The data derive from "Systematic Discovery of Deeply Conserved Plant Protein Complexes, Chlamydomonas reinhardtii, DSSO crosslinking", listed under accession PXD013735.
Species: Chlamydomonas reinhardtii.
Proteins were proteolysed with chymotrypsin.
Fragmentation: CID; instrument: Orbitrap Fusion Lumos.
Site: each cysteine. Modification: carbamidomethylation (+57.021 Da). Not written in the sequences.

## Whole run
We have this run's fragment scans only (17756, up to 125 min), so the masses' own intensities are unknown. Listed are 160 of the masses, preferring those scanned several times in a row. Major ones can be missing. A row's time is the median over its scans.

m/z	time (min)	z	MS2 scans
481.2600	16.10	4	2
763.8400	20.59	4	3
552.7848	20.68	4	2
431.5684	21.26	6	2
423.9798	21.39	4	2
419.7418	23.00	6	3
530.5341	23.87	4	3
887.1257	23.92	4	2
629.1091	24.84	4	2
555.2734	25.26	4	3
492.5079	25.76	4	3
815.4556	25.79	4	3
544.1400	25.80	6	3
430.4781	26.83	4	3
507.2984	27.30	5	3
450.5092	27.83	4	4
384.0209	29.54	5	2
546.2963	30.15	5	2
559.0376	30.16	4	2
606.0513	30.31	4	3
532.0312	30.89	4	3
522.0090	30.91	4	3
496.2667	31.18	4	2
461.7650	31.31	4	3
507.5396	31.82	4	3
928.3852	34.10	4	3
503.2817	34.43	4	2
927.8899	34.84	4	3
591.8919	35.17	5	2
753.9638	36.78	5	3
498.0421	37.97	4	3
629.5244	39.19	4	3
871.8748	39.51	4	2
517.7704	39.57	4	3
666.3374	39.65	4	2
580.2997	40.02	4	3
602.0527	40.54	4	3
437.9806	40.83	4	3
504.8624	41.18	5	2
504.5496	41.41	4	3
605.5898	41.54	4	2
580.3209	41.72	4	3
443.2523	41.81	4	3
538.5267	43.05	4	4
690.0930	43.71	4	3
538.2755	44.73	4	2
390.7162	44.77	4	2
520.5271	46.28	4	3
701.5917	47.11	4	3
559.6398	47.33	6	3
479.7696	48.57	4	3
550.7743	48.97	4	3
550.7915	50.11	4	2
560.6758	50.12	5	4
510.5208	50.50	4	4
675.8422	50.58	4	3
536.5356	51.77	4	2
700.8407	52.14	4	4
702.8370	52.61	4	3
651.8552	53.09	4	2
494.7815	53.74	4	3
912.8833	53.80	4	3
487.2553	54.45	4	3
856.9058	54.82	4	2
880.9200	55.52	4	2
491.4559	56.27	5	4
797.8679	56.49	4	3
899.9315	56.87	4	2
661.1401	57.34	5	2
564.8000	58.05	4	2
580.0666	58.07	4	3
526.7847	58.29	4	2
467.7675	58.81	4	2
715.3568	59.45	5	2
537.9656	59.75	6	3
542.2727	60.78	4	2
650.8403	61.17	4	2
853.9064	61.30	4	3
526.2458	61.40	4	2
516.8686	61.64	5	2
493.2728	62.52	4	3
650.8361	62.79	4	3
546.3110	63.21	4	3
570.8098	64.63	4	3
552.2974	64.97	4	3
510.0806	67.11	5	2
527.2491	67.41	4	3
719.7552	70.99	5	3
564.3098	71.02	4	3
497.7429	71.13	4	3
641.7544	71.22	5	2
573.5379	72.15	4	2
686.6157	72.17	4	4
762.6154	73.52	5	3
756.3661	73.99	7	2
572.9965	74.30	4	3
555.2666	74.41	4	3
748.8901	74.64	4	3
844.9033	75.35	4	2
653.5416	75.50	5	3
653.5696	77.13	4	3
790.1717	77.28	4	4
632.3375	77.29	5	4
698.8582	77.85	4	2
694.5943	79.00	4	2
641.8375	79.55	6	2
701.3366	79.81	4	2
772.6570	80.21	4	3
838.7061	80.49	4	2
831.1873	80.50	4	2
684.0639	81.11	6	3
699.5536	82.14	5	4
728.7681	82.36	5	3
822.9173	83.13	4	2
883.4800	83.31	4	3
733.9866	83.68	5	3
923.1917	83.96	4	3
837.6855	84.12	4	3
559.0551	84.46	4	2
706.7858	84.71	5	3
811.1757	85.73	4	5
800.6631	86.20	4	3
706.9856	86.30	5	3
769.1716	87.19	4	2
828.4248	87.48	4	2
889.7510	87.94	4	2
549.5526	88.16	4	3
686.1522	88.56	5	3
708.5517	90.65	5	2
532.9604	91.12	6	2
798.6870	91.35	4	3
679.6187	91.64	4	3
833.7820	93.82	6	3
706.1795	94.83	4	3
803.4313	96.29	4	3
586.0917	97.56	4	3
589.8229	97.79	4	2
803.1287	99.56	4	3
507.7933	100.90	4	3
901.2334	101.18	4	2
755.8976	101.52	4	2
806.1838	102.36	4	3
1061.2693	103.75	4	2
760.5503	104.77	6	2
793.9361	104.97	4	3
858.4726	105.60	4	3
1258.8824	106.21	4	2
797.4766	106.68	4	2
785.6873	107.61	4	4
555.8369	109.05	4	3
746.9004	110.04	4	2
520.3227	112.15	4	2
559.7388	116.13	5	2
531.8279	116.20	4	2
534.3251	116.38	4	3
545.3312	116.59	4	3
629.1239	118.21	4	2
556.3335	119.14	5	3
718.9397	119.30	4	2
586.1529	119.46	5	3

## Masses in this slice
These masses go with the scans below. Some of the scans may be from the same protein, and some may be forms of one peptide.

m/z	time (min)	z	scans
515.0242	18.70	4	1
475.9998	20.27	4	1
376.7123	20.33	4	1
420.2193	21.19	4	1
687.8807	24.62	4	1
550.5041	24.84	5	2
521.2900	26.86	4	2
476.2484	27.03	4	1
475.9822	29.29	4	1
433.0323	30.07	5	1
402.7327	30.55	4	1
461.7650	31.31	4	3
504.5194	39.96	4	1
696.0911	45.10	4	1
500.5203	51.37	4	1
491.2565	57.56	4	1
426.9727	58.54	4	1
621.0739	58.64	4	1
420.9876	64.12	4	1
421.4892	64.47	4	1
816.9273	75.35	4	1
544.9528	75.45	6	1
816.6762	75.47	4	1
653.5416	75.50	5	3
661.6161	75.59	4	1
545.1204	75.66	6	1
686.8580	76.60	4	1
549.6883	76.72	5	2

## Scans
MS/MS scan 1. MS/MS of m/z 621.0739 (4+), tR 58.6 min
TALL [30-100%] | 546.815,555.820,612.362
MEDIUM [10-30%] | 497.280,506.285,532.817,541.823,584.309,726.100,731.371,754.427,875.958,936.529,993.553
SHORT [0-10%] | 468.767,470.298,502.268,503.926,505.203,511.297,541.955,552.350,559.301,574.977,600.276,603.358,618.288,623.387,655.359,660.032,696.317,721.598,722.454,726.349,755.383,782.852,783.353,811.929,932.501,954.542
Match: VEKYVEEPRHIEIQIIADHY (confidence 90%)
Protein: Uncharacterized protein (CHLRE_06g258700v5, A0A2K3DMK8)
Labelled peaks:
ion	m/z
b4-H2O+	502.27
b12+++	503.93
y4+	505.20
b14+++	584.31
y5-H2O+	600.28
y5+	618.29
y6+	731.37
b12++	755.38
b13++	811.93
b14++	875.96
b15++	932.50

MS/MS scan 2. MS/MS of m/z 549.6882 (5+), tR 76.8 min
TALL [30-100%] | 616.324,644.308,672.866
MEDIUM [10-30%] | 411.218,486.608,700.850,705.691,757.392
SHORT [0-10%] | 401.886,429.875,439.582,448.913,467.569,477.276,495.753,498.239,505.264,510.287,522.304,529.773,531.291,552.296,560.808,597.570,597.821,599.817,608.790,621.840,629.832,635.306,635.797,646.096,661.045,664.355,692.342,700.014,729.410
Match: VEEPRHIEIQIIADHYGNVVHLY (confidence 90%)
Protein: Uncharacterized protein (CHLRE_06g258700v5, A0A2K3DMK8)
Labelled peaks:
ion	m/z
b10+++	411.22
y11+++	429.88
b11+++	448.91
y12+++	467.57
b12+++	486.61
b8++	495.75
y13+++	505.26
b13+++	510.29
y4+	531.29
b9++	552.30
y10++	608.79
b10++	616.32
y11-H2O++	635.31
y11-NH3++	635.80
y11++	644.31
b11-NH3++	664.36
b11++	672.87
y12-NH3++	692.34
y12++	700.85
b18+++	705.69
b12++	729.41
y13++	757.39

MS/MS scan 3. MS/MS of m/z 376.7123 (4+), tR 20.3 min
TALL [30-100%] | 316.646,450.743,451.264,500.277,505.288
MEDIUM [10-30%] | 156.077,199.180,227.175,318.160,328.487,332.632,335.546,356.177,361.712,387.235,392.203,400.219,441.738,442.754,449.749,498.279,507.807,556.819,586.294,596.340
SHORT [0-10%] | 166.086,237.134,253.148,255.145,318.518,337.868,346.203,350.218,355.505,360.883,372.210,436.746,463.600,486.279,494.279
Match: RQRFPNTVIHVH (confidence 99%)
Protein: Uncharacterized protein (CHLRE_06g258700v5, A0A2K3DMK8)
Labelled peaks:
ion	m/z
y1+	156.08
y2-H2O+	237.13
y4++	253.15
y2+	255.15
internal-VIH	350.22
parent-H2O++++	372.21
y3+	392.20
b6++	400.22
b7-H2O++	441.74
y8-H2O++	449.75
b7++	450.74
internal-TVIH	451.26
b8++	500.28
y4+	505.29
b9++	556.82

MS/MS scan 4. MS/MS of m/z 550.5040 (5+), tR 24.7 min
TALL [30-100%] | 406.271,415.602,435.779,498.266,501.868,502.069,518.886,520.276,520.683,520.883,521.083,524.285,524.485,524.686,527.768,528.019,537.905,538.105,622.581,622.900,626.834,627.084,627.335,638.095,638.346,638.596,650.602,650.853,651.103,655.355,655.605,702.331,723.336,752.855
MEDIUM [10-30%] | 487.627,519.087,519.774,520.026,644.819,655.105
Match: AKAVRAHKGVLITDTTM[Oxidation]RDAHQSLL (confidence 60%)
Protein: Uncharacterized protein (CHLRE_06g258700v5, A0A2K3DMK8), if the peptide is right
Labelled peaks:
ion	m/z
b12+++	415.60
b14+++	487.63
b12++	622.90
y11++	644.82
y12++	702.33
y13++	752.86

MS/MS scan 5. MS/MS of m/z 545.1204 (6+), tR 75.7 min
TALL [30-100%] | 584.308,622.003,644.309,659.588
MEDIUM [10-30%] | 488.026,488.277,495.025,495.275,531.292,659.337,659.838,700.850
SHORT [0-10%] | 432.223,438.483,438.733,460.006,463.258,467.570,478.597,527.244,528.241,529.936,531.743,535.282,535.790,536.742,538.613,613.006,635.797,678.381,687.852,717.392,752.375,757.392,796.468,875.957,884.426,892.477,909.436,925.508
Match: VEKYVEEPRHIEIQIIADHYGNVVHLY isolated at M+2 (confidence 60%)
Protein: Uncharacterized protein (CHLRE_06g258700v5, A0A2K3DMK8), if the peptide is right
Labelled peaks:
ion	m/z
y3+	432.22
y12+++	467.57
y4+	531.29
b14+++	584.31
b15+++	622.00
y11-NH3++	635.80
y11++	644.31
y12++	700.85
y13++	757.39
b14++	875.96

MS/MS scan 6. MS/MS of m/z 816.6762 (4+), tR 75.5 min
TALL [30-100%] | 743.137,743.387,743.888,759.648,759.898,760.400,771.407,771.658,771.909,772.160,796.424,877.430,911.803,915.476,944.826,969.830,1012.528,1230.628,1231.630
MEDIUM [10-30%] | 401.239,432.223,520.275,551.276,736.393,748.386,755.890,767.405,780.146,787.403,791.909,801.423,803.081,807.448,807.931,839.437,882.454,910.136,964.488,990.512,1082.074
Match: VEKYVEEPRHIEIQIIADHYGNVVHLY (confidence 90%)
Protein: Uncharacterized protein (CHLRE_06g258700v5, A0A2K3DMK8)
Labelled peaks:
ion	m/z
y3+	432.22
b4+	520.28
y9++	551.28
b6+	748.39
y25++++	759.65
y25++++ 13C	759.90
b19+++	767.41
y26++++	791.91
y20+++	796.42
y7+	801.42
y21+++	839.44
b7+	877.43
y22+++	882.45
b23+++	911.80
y23+++	915.48
b24+++	944.83
y8+	964.49
y24+++	969.83
b25+++	990.51
y25+++	1012.53
b18++	1082.07

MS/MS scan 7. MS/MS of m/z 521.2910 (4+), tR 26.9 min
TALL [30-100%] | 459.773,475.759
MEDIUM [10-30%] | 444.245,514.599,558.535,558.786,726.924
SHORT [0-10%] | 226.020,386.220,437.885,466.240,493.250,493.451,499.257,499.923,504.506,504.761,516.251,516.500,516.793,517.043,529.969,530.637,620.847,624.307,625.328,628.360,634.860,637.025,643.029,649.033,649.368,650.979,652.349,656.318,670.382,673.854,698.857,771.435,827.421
Match: VGALRQRFPNTVIHVHTH (confidence 80%)
Protein: Uncharacterized protein (CHLRE_06g258700v5, A0A2K3DMK8), if the peptide is right
Labelled peaks:
ion	m/z
y4+	493.25
parent-H2O++++	516.79
parent-H2O++++ 13C	517.04
b14+++	530.64
b11++	620.85
b17+++	643.03
b12++	670.38
b13++	726.92

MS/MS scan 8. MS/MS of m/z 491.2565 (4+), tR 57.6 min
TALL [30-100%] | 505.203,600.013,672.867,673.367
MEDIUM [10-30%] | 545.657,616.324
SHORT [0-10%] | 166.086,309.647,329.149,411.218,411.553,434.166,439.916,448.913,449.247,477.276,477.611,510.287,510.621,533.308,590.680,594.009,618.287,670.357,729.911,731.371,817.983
Relative to scan 1, this peptide measures about 519.27 Da lighter. Recurring here: scan 1's y4+, y5+ and y6+. Moved by the same mass, divided by the ion's charge: scan 1's b14++ to 616.32 (b10++ here), b14+++ to 411.22 (b10+++ here), b15++ to 672.87 (b11++ here).
Match: VEEPRHIEIQIIADHY (confidence 90%)
Protein: Uncharacterized protein (CHLRE_06g258700v5, A0A2K3DMK8)
Labelled peaks:
ion	m/z
y5++	309.65
b10+++	411.22
b10+++ 13C	411.55
y3+	434.17
b11+++	448.91
b11+++ 13C	449.25
y4+	505.20
b13+++	510.29
b13+++ 13C	510.62
b10++	616.32
y5+	618.29
b11++	672.87
b11++ 13C	673.37
y6+	731.37

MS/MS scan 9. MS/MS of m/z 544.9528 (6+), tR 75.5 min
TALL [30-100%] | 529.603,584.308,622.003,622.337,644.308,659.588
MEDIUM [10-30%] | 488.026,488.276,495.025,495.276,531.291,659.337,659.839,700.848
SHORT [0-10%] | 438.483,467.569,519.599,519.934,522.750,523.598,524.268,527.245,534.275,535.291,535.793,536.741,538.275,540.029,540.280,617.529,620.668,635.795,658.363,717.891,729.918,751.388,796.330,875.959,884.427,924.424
Match: VEKYVEEPRHIEIQIIADHYGNVVHLY isolated at M+1 (confidence 60%)
Protein: Uncharacterized protein (CHLRE_06g258700v5, A0A2K3DMK8), if the peptide is right
Labelled peaks:
ion	m/z
y12+++	467.57
y4+	531.29
b14+++	584.31
b15+++	622.00
b15+++ 13C	622.34
y11-NH3++	635.80
y11++	644.31
y12++	700.85
b14++	875.96

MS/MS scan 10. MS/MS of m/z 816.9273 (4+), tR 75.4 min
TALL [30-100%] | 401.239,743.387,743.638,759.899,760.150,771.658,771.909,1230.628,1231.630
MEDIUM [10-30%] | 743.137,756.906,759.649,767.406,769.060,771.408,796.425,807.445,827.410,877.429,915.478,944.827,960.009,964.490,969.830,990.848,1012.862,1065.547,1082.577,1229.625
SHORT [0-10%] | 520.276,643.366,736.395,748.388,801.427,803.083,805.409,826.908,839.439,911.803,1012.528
Match: VEKYVEEPRHIEIQIIADHYGNVVHLY isolated at M+1 (confidence 90%)
Protein: Uncharacterized protein (CHLRE_06g258700v5, A0A2K3DMK8)
Labelled peaks:
ion	m/z
b4+	520.28
b6+	748.39
y25++++	759.65
y25++++ 13C	759.90
y25++++ 13C2	760.15
b19+++	767.41
y20+++	796.43
y7+	801.43
y21+++	839.44
b7+	877.43
b23+++	911.80
y23+++	915.48
b24+++	944.83
y8+	964.49
y24+++	969.83
y25+++	1012.53
y25+++ 13C	1012.86

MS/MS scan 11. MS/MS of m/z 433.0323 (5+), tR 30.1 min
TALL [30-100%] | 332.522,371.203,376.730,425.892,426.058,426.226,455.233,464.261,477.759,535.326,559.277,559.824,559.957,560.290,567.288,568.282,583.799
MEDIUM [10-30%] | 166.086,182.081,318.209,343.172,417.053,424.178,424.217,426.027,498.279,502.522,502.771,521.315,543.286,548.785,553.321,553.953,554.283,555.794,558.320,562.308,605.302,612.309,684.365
Match: RDVLQREGPDGWAKAVRAH (confidence 90%)
Protein: Uncharacterized protein (CHLRE_06g258700v5, A0A2K3DMK8)
Labelled peaks:
ion	m/z
y9+++	332.52
internal-REG	343.17
b3+	371.20
y7++	376.73
b8++	477.76
y9++	498.28
y5+	553.32
y10++	555.79
y15+++	559.96
y15+++ 13C	560.29
b10++	583.80
b11++	612.31

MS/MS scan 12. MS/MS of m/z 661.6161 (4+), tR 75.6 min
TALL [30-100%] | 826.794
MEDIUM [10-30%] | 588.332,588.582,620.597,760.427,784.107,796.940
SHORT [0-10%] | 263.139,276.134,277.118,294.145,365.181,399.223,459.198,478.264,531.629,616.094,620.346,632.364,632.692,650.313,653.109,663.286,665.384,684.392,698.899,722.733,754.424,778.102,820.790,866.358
Match: ASANRALGDIVKVTPSSKVVGDLAQF (confidence 90%)
Protein: Uncharacterized protein (CHLRE_06g258700v5, A0A2K3DMK8)
Labelled peaks:
ion	m/z
y2-H2O+	276.13
y2-NH3+	277.12
y2+	294.15
y3+	365.18
internal-LGDI	399.22
y4+	478.26
b19+++	632.36
y6+	650.31
b20+++	665.38
b14++	698.90
b22+++	722.73
b23+++	760.43
b24+++	784.11
b25+++	826.79

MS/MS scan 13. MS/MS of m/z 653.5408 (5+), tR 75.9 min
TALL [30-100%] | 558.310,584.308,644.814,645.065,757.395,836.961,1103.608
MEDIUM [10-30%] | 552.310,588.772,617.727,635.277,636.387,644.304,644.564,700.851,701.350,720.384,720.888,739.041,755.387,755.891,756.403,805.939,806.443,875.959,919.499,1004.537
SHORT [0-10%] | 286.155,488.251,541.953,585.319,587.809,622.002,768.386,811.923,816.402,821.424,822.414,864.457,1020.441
Against scan 2, the neutral mass is about 519.26 Da heavier. Recurring here: that scan's y11++, y12++ and y13++. Shifted by that mass, divided by the ion's charge: that scan's b8++ to 755.39 (b12++ here), b9++ to 811.92 (b13++ here), b10++ to 875.96 (b14++ here), b10+++ to 584.31 (b14+++ here), b11+++ to 622.00 (b15+++ here).
Match: VEKYVEEPRHIEIQIIADHYGNVVHLY (confidence 60%)
Protein: Uncharacterized protein (CHLRE_06g258700v5, A0A2K3DMK8), if the peptide is right
Labelled peaks:
ion	m/z
b14+++	584.31
b15+++	622.00
y11++	644.30
y12++	700.85
y12++ 13C	701.35
b12++	755.39
b12++ 13C	755.89
y13++	757.40
b13++	811.92
y14++	821.42
b14++	875.96

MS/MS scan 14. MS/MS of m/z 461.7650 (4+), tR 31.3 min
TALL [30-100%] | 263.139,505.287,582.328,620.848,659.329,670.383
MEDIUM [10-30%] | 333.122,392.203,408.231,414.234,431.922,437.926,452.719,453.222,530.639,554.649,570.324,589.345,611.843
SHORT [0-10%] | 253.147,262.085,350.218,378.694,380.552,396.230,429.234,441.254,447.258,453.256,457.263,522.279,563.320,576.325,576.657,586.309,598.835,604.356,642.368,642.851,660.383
Against scan 3, the neutral mass is about 340.21 Da heavier. The peaks in common include scan 3's y3+, y4+ and y4++. Shifted by that mass, divided by the ion's charge: that scan's b6++ to 570.32 (b10++ here), b7++ to 620.85 (b11++ here), b8++ to 670.38 (b12++ here).
Match: VGALRQRFPNTVIHVH (confidence 90%)
Protein: Uncharacterized protein (CHLRE_06g258700v5, A0A2K3DMK8)
Labelled peaks:
ion	m/z
y4++	253.15
internal-VIH	350.22
b10+++	380.55
y3+	392.20
b11+++	414.23
b12+++	447.26
parent-H2O++++	457.26
y4+	505.29
b14+++	530.64
y14+++	563.32
b10++	570.32
y15+++	582.33
y5+	604.36
b11-H2O++	611.84
b11++	620.85
b12++	670.38

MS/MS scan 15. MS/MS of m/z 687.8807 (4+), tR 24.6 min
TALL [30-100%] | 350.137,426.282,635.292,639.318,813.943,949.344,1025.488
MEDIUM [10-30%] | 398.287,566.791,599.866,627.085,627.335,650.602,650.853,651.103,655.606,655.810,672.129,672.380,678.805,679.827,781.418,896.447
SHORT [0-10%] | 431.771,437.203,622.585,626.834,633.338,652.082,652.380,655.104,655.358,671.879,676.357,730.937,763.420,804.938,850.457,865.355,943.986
Match: AKAVRAHKGVLITDTTM[Oxidation]RDAHQSLL (confidence 60%)
Protein: Uncharacterized protein (CHLRE_06g258700v5, A0A2K3DMK8), if the peptide is right
Labelled peaks:
ion	m/z
b8++	431.77
parent-CH4SO++++	671.88
parent-CH4SO++++ 13C	672.13
parent-CH4SO++++ 13C2	672.38
b14++	730.94
y23+++	850.46
y17++	943.99

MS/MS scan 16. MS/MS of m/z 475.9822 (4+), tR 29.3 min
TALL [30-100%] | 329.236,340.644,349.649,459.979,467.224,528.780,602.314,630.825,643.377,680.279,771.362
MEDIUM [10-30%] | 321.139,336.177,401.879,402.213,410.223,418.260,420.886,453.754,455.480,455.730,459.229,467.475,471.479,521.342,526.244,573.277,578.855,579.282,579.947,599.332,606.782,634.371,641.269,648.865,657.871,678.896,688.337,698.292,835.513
Match: IRASNEARSAFGDGRM[Oxidation]F (confidence 90%)
Protein: Uncharacterized protein (CHLRE_06g258700v5, A0A2K3DMK8)
Labelled peaks:
ion	m/z
y5++	321.14
b6++	336.18
y6-H2O++	340.64
y6++	349.65
b11+++	401.88
b11+++ 13C	402.21
b12+++	420.89
b13+++	459.23
parent-CH4SO++++	459.98
parent-H2O++++	471.48
y4+	526.24
b10++	528.78
b16+++	579.28
b11++	602.31
y11-H2O++	606.78
b12++	630.83
y5+	641.27
y6-H2O+	680.28
b13++	688.34
y6+	698.29

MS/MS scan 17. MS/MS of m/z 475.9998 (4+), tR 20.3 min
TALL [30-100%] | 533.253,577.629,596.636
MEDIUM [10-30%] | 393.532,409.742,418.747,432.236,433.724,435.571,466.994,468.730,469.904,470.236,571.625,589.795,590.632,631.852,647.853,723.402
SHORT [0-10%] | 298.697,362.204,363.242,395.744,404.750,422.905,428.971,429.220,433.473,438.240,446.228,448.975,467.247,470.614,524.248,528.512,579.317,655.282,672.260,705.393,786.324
Match: IGPKPETIEAM[Oxidation]GDKTAAR (confidence 90%)
Protein: Uncharacterized protein (CHLRE_06g258700v5, A0A2K3DMK8)
Labelled peaks:
ion	m/z
b7++	362.20
y11+++	393.53
b8-H2O++	409.74
b8++	418.75
y16++++	433.47
y16++++ 13C	433.72
y9++	468.73
y10-H2O++	524.25
y10++	533.25
y16+++	577.63
y11++	589.80
y17+++	596.64
b7-H2O+	705.39
b7+	723.40

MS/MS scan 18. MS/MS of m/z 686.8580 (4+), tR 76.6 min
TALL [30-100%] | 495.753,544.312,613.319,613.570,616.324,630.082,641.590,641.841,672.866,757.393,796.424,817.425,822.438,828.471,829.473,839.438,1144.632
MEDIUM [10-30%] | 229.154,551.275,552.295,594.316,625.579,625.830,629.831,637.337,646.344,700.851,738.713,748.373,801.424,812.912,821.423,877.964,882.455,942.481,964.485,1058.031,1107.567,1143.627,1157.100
Same neutral mass as scan 2, in a different charge state and at about the same time. The peaks in common include scan 2's b8++, b9++, b10++, b11++, y12++ and y13++.
Match: VEEPRHIEIQIIADHYGNVVHLY (confidence 99%)
Protein: Uncharacterized protein (CHLRE_06g258700v5, A0A2K3DMK8)
Labelled peaks:
ion	m/z
b8++	495.75
y9++	551.28
b9++	552.30
b15+++	594.32
b10++	616.32
y21++++	629.83
y21++++ 13C	630.08
b11++	672.87
y12++	700.85
b19+++	738.71
b6+	748.37
y13++	757.39
y20+++	796.42
y7+	801.42
y14-NH3++	812.91
b21+++	817.43
y14++	821.42
b14++	822.44
y21+++	839.44
y15++	877.96
y22+++	882.46
y16++	942.48
y8+	964.49
b18++	1058.03
b19++	1107.57
b20++	1157.10

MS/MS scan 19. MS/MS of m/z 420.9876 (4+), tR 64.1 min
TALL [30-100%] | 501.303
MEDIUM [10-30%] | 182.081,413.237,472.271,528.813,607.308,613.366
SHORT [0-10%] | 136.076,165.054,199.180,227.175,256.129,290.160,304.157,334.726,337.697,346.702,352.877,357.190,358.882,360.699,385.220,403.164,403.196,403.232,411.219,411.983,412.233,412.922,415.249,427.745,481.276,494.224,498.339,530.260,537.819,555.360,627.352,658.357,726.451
Match: KYSDLIEKLPTRAF (confidence 60%)
Protein: Uncharacterized protein (CHLRE_06g258700v5, A0A2K3DMK8), if the peptide is right
Labelled peaks:
ion	m/z
imm(Y)	136.08
b5++	304.16
y9+++	358.88
b6++	360.70
y8-H2O++	472.27
y8++	481.28
b4+	494.22
y9-H2O++	528.81
y9++	537.82
b5+	607.31

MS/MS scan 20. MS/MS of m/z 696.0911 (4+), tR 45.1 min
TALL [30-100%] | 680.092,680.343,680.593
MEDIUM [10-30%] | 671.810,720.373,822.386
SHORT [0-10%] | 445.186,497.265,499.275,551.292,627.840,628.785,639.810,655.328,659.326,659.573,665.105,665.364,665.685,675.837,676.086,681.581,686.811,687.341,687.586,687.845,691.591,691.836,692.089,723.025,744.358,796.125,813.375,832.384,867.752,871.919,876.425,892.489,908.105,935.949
Match: RVVRHESEM[Oxidation]SDAFIRASNEARSAF (confidence 60%)
Protein: Uncharacterized protein (CHLRE_06g258700v5, A0A2K3DMK8), if the peptide is right
Labelled peaks:
ion	m/z
b8++	497.27
y5+	551.29
b11++	671.81
parent-CH4SO++++	680.09
parent-CH4SO++++ 13C	680.34
parent-CH4SO++++ 13C2	680.59
parent-H2O++++	691.59
parent-NH3++++	691.84
parent-NH3++++ 13C	692.09
y13++	720.37
b19+++	744.36

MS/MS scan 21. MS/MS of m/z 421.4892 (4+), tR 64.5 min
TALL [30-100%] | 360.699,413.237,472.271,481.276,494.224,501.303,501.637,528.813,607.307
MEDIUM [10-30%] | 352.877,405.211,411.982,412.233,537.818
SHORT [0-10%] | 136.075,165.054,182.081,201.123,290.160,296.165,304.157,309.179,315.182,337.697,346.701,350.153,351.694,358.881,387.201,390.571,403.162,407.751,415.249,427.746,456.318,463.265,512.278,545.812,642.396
Match: KYSDLIEKLPTRAF isolated at M+2 (confidence 85%)
Protein: Uncharacterized protein (CHLRE_06g258700v5, A0A2K3DMK8)
Labelled peaks:
ion	m/z
imm(Y)	136.08
y5++	296.17
b5++	304.16
b6-H2O++	351.69
y9+++	358.88
b6++	360.70
y7-H2O++	407.75
y8-H2O++	472.27
y8++	481.28
b4+	494.22
y9-H2O++	528.81
y9++	537.82
b9++	545.81
b5+	607.31

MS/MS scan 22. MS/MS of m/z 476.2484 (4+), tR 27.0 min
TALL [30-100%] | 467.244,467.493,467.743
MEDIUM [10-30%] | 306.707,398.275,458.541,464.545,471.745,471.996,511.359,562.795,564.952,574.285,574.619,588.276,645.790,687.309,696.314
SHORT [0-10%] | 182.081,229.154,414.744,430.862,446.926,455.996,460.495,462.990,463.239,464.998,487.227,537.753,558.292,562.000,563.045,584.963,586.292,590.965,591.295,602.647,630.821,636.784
Match: KGVLITDTTM[Oxidation]RDAHQSL (confidence 90%)
Protein: Uncharacterized protein (CHLRE_06g258700v5, A0A2K3DMK8)
Labelled peaks:
ion	m/z
b6++	306.71
b4+	398.28
b8++	414.74
y11+++	430.86
y12+++	464.55
parent-H2O++++	471.75
parent-NH3++++	472.00
y8++	487.23
b5+	511.36
y9++	537.75
y10++	588.28
b16+++	590.97
b16+++ 13C	591.30
y11-H2O++	636.78
y11++	645.79
y12-H2O++	687.31
y12++	696.31

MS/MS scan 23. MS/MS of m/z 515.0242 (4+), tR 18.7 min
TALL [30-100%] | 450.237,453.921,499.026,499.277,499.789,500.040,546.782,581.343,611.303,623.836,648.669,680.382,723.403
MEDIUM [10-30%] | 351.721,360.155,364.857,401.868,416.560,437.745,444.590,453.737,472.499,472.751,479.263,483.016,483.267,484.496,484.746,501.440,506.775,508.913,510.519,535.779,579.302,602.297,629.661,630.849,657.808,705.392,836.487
Relative to scan 17, this peptide measures about 156.10 Da heavier. Recurring here: scan 17's b7+. Shifted by that mass, divided by the ion's charge: scan 17's y9++ to 546.78 (y10++ here), y10++ to 611.30 (y11++ here), y16+++ to 629.66 (y17+++ here), y16++++ to 472.50 (y17++++ here), y17+++ to 648.67 (y18+++ here).
Match: IGPKPETIEAM[Oxidation]GDKTAARR (confidence 90%)
Protein: Uncharacterized protein (CHLRE_06g258700v5, A0A2K3DMK8)
Labelled peaks:
ion	m/z
y6++	351.72
y10+++	364.86
y8++	437.75
y17++++	472.50
y17++++ 13C	472.75
b9++	483.27
parent-CH4SO++++	499.03
parent-CH4SO++++ 13C	499.28
parent-H2O++++	510.52
y10++	546.78
y11-CH4SO++	579.30
y11-H2O++	602.30
y11++	611.30
y17+++	629.66
y18+++	648.67
b7-H2O+	705.39
b7+	723.40
b8+	836.49

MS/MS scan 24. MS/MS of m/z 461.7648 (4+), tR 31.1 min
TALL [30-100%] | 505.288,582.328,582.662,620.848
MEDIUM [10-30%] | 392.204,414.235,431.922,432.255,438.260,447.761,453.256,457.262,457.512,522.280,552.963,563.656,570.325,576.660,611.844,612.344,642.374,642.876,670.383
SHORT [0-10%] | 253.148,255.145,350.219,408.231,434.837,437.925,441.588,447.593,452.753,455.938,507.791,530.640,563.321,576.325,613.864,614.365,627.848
The same precursor as scan 14 and at about the same time. The peaks in common include that scan's b11+++, b12++, b14+++, y3+, y4+, y4++, y14+++ and y15+++.
Match: VGALRQRFPNTVIHVH (confidence 99%)
Protein: Uncharacterized protein (CHLRE_06g258700v5, A0A2K3DMK8)
Labelled peaks:
ion	m/z
y4++	253.15
y2+	255.15
internal-VIH	350.22
y3+	392.20
b11+++	414.24
parent-H2O++++	457.26
parent-NH3++++	457.51
y4+	505.29
b14+++	530.64
y14+++	563.32
b15+++	563.66
b10++	570.33
y15+++	582.33
y15+++ 13C	582.66
b11-H2O++	611.84
b11-H2O++ 13C	612.34
b11++	620.85
b12++	670.38

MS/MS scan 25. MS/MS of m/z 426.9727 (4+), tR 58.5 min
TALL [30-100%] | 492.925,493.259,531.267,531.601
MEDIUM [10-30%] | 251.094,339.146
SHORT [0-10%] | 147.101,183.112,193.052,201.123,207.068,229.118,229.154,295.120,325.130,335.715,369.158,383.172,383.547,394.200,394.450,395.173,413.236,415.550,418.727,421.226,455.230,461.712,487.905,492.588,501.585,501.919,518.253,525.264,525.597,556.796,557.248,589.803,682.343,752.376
Match: LDLAEKLVEHGCHAL (confidence 99%)
Protein: Uncharacterized protein (CHLRE_06g258700v5, A0A2K3DMK8)
Labelled peaks:
ion	m/z
a2+	201.12
b2+	229.12
b10+++	383.55
b4+	413.24
y12+++	455.23
y8++	461.71
y13+++	492.93
y13+++ 13C	493.26
b13+++	501.59
b13+++ 13C	501.92
y9++	518.25
b14+++	525.26
b14+++ 13C	525.60
y14+++	531.27
y14+++ 13C	531.60
y5+	557.25
y12++	682.34

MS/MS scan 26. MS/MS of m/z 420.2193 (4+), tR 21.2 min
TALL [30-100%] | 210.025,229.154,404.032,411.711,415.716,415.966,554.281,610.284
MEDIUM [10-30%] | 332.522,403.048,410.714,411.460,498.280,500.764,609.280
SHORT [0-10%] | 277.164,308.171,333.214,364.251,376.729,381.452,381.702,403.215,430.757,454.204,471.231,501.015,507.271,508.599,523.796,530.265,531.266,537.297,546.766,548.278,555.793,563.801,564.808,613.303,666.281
Compared with scan 11, the neutral mass is about 483.28 Da lighter. The peaks in common include that scan's y7++, y9++, y9+++ and y10++.
Match: QREGPDGWAKAVRAH (confidence 90%)
Protein: Uncharacterized protein (CHLRE_06g258700v5, A0A2K3DMK8)
Labelled peaks:
ion	m/z
y5++	277.16
y9+++	332.52
y7++	376.73
y11+++	403.22
parent-H2O++++	415.72
parent-NH3++++	415.97
b4-NH3+	454.20
b4+	471.23
y9++	498.28
y10++	555.79
b6-NH3+	666.28

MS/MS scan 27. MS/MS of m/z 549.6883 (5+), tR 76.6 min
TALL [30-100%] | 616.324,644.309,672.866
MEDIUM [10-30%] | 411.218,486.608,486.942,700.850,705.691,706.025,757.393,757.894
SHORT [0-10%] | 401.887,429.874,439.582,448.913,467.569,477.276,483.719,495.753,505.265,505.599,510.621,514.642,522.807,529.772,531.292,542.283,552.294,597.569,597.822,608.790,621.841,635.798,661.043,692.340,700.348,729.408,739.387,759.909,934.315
Same precursor as scan 2 and at about the same time. The peaks in common include scan 2's y4+, y10++, y11++, y11+++, y12++, y12+++, y13++ and y13+++.
Match: VEEPRHIEIQIIADHYGNVVHLY (confidence 90%)
Protein: Uncharacterized protein (CHLRE_06g258700v5, A0A2K3DMK8)
Labelled peaks:
ion	m/z
b10+++	411.22
y11+++	429.87
b11+++	448.91
y12+++	467.57
b12+++	486.61
b12+++ 13C	486.94
b8++	495.75
y13+++	505.27
y13+++ 13C	505.60
y4+	531.29
b9++	552.29
y10++	608.79
b10++	616.32
y11-NH3++	635.80
y11++	644.31
b11++	672.87
y12-NH3++	692.34
y12++	700.85
b18+++	705.69
b18+++ 13C	706.03
b12++	729.41
y13++	757.39
y13++ 13C	757.89

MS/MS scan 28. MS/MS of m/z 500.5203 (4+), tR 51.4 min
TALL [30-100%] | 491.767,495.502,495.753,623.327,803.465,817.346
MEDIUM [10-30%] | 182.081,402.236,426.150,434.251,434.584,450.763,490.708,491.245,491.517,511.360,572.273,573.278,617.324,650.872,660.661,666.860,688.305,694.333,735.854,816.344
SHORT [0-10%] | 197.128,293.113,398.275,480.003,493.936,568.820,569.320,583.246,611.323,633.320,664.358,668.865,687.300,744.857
Against scan 22, this peptide measures about 97.09 Da heavier. Recurring here: that scan's b4+ and b5+. Shifted by that mass, divided by the ion's charge: that scan's b16+++ to 623.33 (b17+++ here), y11++ to 694.33 (y12++ here), y12++ to 744.86 (y13++ here).
Match: KGVLITDTTMRDAHQSLL (confidence 60%)
Protein: Uncharacterized protein (CHLRE_06g258700v5, A0A2K3DMK8), if the peptide is right
Labelled peaks:
ion	m/z
b4+	398.28
b5+	511.36
b17+++	623.33
y12++	694.33
y13-H2O++	735.85
y13++	744.86

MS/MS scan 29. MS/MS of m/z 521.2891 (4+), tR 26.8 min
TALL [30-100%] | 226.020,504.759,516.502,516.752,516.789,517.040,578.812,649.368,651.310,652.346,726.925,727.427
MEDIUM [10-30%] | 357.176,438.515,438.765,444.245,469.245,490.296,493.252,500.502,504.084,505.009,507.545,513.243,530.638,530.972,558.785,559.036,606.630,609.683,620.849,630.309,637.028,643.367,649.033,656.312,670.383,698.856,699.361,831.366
Compared with scan 14, this peptide measures about 238.10 Da heavier. The peaks in common include scan 14's b11++, b12++ and b14+++. Moved by the same mass: that scan's y3+ to 630.31 (y5+ here).
Match: VGALRQRFPNTVIHVHTH (confidence 60%)
Protein: Uncharacterized protein (CHLRE_06g258700v5, A0A2K3DMK8), if the peptide is right
Labelled peaks:
ion	m/z
y4+	493.25
parent-H2O++++	516.79
parent-NH3++++	517.04
b14+++	530.64
b14+++ 13C	530.97
b11++	620.85
y5+	630.31
b12++	670.38
b13++	726.93
b13++ 13C	727.43

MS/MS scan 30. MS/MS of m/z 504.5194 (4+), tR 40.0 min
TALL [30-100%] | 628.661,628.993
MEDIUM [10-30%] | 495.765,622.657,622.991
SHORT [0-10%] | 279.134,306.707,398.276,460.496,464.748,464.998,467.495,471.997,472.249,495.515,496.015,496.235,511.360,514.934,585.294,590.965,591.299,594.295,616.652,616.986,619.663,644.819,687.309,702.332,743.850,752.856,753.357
Against scan 22, the neutral mass is about 113.08 Da heavier. Recurring here: scan 22's b4+, b5+, b6++ and b16+++. Shifted by that mass, divided by the ion's charge: that scan's y9++ to 594.30 (y10++ here), y10++ to 644.82 (y11++ here), y11++ to 702.33 (y12++ here), y12++ to 752.86 (y13++ here).
Match: KGVLITDTTM[Oxidation]RDAHQSLL (confidence 90%)
Protein: Uncharacterized protein (CHLRE_06g258700v5, A0A2K3DMK8)
Labelled peaks:
ion	m/z
b6++	306.71
b4+	398.28
b5+	511.36
y10-H2O++	585.29
b16+++	590.97
b16+++ 13C	591.30
y10++	594.30
b17+++	628.66
b17+++ 13C	628.99
y11++	644.82
y12++	702.33
y13-H2O++	743.85
y13++	752.86
y13++ 13C	753.36

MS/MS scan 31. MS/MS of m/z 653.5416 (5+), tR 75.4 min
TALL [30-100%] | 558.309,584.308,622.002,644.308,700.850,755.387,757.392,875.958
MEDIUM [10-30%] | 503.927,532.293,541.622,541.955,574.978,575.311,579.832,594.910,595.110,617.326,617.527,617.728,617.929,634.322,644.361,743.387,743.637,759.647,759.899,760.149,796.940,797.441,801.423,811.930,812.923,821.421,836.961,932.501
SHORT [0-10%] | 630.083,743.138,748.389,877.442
Relative to scan 27, this peptide measures about 519.27 Da heavier. Recurring here: scan 27's y11++, y12++ and y13++. Shifted by that mass, divided by the ion's charge: that scan's b8++ to 755.39 (b12++ here), b9++ to 811.93 (b13++ here), b10++ to 875.96 (b14++ here), b10+++ to 584.31 (b14+++ here), b11++ to 932.50 (b15++ here).
Match: VEKYVEEPRHIEIQIIADHYGNVVHLY (confidence 90%)
Protein: Uncharacterized protein (CHLRE_06g258700v5, A0A2K3DMK8)
Labelled peaks:
ion	m/z
b12+++	503.93
b13+++	541.62
b13+++ 13C	541.96
b14+++	584.31
b15+++	622.00
b10++	634.32
y11++	644.31
y12++	700.85
b6+	748.39
b12++	755.39
y13++	757.39
y7+	801.42
b13++	811.93
y14++	821.42
b14++	875.96
b15++	932.50

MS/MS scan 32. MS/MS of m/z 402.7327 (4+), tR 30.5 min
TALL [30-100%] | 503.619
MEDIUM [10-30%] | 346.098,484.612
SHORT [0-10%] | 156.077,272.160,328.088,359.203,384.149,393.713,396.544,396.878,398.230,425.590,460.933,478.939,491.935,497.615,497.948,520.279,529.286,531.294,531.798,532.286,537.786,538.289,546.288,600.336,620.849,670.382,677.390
Compared with scan 24, this peptide measures about 236.13 Da lighter. Shared peaks include that scan's b11++ and b12++. Moved by the same mass, divided by the ion's charge: scan 24's y3+ to 156.08 (y1+ here), y14+++ to 484.61 (y12+++ here), y15+++ to 503.62 (y13+++ here).
Match: VGALRQRFPNTVIH (confidence 90%)
Protein: Uncharacterized protein (CHLRE_06g258700v5, A0A2K3DMK8)
Labelled peaks:
ion	m/z
y1+	156.08
parent-H2O++++	398.23
y11+++	460.93
y12+++	484.61
y13+++	503.62
internal-QRFP	529.29
b11++	620.85
b12++	670.38

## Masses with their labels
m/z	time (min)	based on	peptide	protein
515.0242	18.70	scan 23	IGPKPETIEAM[Oxidation]GDKTAARR	Uncharacterized protein (A0A2K3DMK8)
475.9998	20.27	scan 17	IGPKPETIEAM[Oxidation]GDKTAAR	Uncharacterized protein (A0A2K3DMK8)
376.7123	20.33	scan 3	RQRFPNTVIHVH	Uncharacterized protein (A0A2K3DMK8)
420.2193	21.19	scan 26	QREGPDGWAKAVRAH	Uncharacterized protein (A0A2K3DMK8)
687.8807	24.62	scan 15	AKAVRAHKGVLITDTTM[Oxidation]RDAHQSLL (uncertain)	Uncharacterized protein (A0A2K3DMK8), if the peptide is right
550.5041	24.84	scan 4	AKAVRAHKGVLITDTTM[Oxidation]RDAHQSLL (uncertain)	Uncharacterized protein (A0A2K3DMK8), if the peptide is right
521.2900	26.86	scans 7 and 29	VGALRQRFPNTVIHVHTH (uncertain)	Uncharacterized protein (A0A2K3DMK8), if the peptide is right
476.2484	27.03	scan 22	KGVLITDTTM[Oxidation]RDAHQSL	Uncharacterized protein (A0A2K3DMK8)
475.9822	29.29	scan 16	IRASNEARSAFGDGRM[Oxidation]F	Uncharacterized protein (A0A2K3DMK8)
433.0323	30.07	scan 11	RDVLQREGPDGWAKAVRAH	Uncharacterized protein (A0A2K3DMK8)
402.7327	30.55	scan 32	VGALRQRFPNTVIH	Uncharacterized protein (A0A2K3DMK8)
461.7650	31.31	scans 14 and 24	VGALRQRFPNTVIHVH	Uncharacterized protein (A0A2K3DMK8)
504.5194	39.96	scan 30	KGVLITDTTM[Oxidation]RDAHQSLL	Uncharacterized protein (A0A2K3DMK8)
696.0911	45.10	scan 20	RVVRHESEM[Oxidation]SDAFIRASNEARSAF (uncertain)	Uncharacterized protein (A0A2K3DMK8), if the peptide is right
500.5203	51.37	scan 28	KGVLITDTTMRDAHQSLL (uncertain)	Uncharacterized protein (A0A2K3DMK8), if the peptide is right
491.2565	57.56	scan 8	VEEPRHIEIQIIADHY	Uncharacterized protein (A0A2K3DMK8)
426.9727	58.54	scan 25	LDLAEKLVEHGCHAL	Uncharacterized protein (A0A2K3DMK8)
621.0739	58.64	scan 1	VEKYVEEPRHIEIQIIADHY	Uncharacterized protein (A0A2K3DMK8)
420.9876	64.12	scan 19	KYSDLIEKLPTRAF (uncertain)	Uncharacterized protein (A0A2K3DMK8), if the peptide is right
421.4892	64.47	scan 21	KYSDLIEKLPTRAF isolated at M+2	Uncharacterized protein (A0A2K3DMK8)
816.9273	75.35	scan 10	VEKYVEEPRHIEIQIIADHYGNVVHLY isolated at M+1	Uncharacterized protein (A0A2K3DMK8)
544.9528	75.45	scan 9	VEKYVEEPRHIEIQIIADHYGNVVHLY isolated at M+1 (uncertain)	Uncharacterized protein (A0A2K3DMK8), if the peptide is right
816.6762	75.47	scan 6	VEKYVEEPRHIEIQIIADHYGNVVHLY	Uncharacterized protein (A0A2K3DMK8)
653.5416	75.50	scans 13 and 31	VEKYVEEPRHIEIQIIADHYGNVVHLY	Uncharacterized protein (A0A2K3DMK8)
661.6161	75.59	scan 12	ASANRALGDIVKVTPSSKVVGDLAQF	Uncharacterized protein (A0A2K3DMK8)
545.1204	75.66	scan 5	VEKYVEEPRHIEIQIIADHYGNVVHLY isolated at M+2 (uncertain)	Uncharacterized protein (A0A2K3DMK8), if the peptide is right
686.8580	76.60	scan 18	VEEPRHIEIQIIADHYGNVVHLY	Uncharacterized protein (A0A2K3DMK8)
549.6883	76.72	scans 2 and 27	VEEPRHIEIQIIADHYGNVVHLY	Uncharacterized protein (A0A2K3DMK8)

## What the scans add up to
- Scans 1, 2, 3, 6, 8, 10, 11, 12, 14, 16, 17, 18, 21, 22, 23, 24, 25, 26, 27, 30, 31 and 32: 17 peptides of Uncharacterized protein (CHLRE_06g258700v5, A0A2K3DMK8). These scans cover residues 43-61, 122-165, 274-310, 455-469, 487-502, 624-649 and 756-769 of its 946 residues. Scans 4, 5, 7, 9, 13, 15, 19, 20, 28 and 29 may belong here too.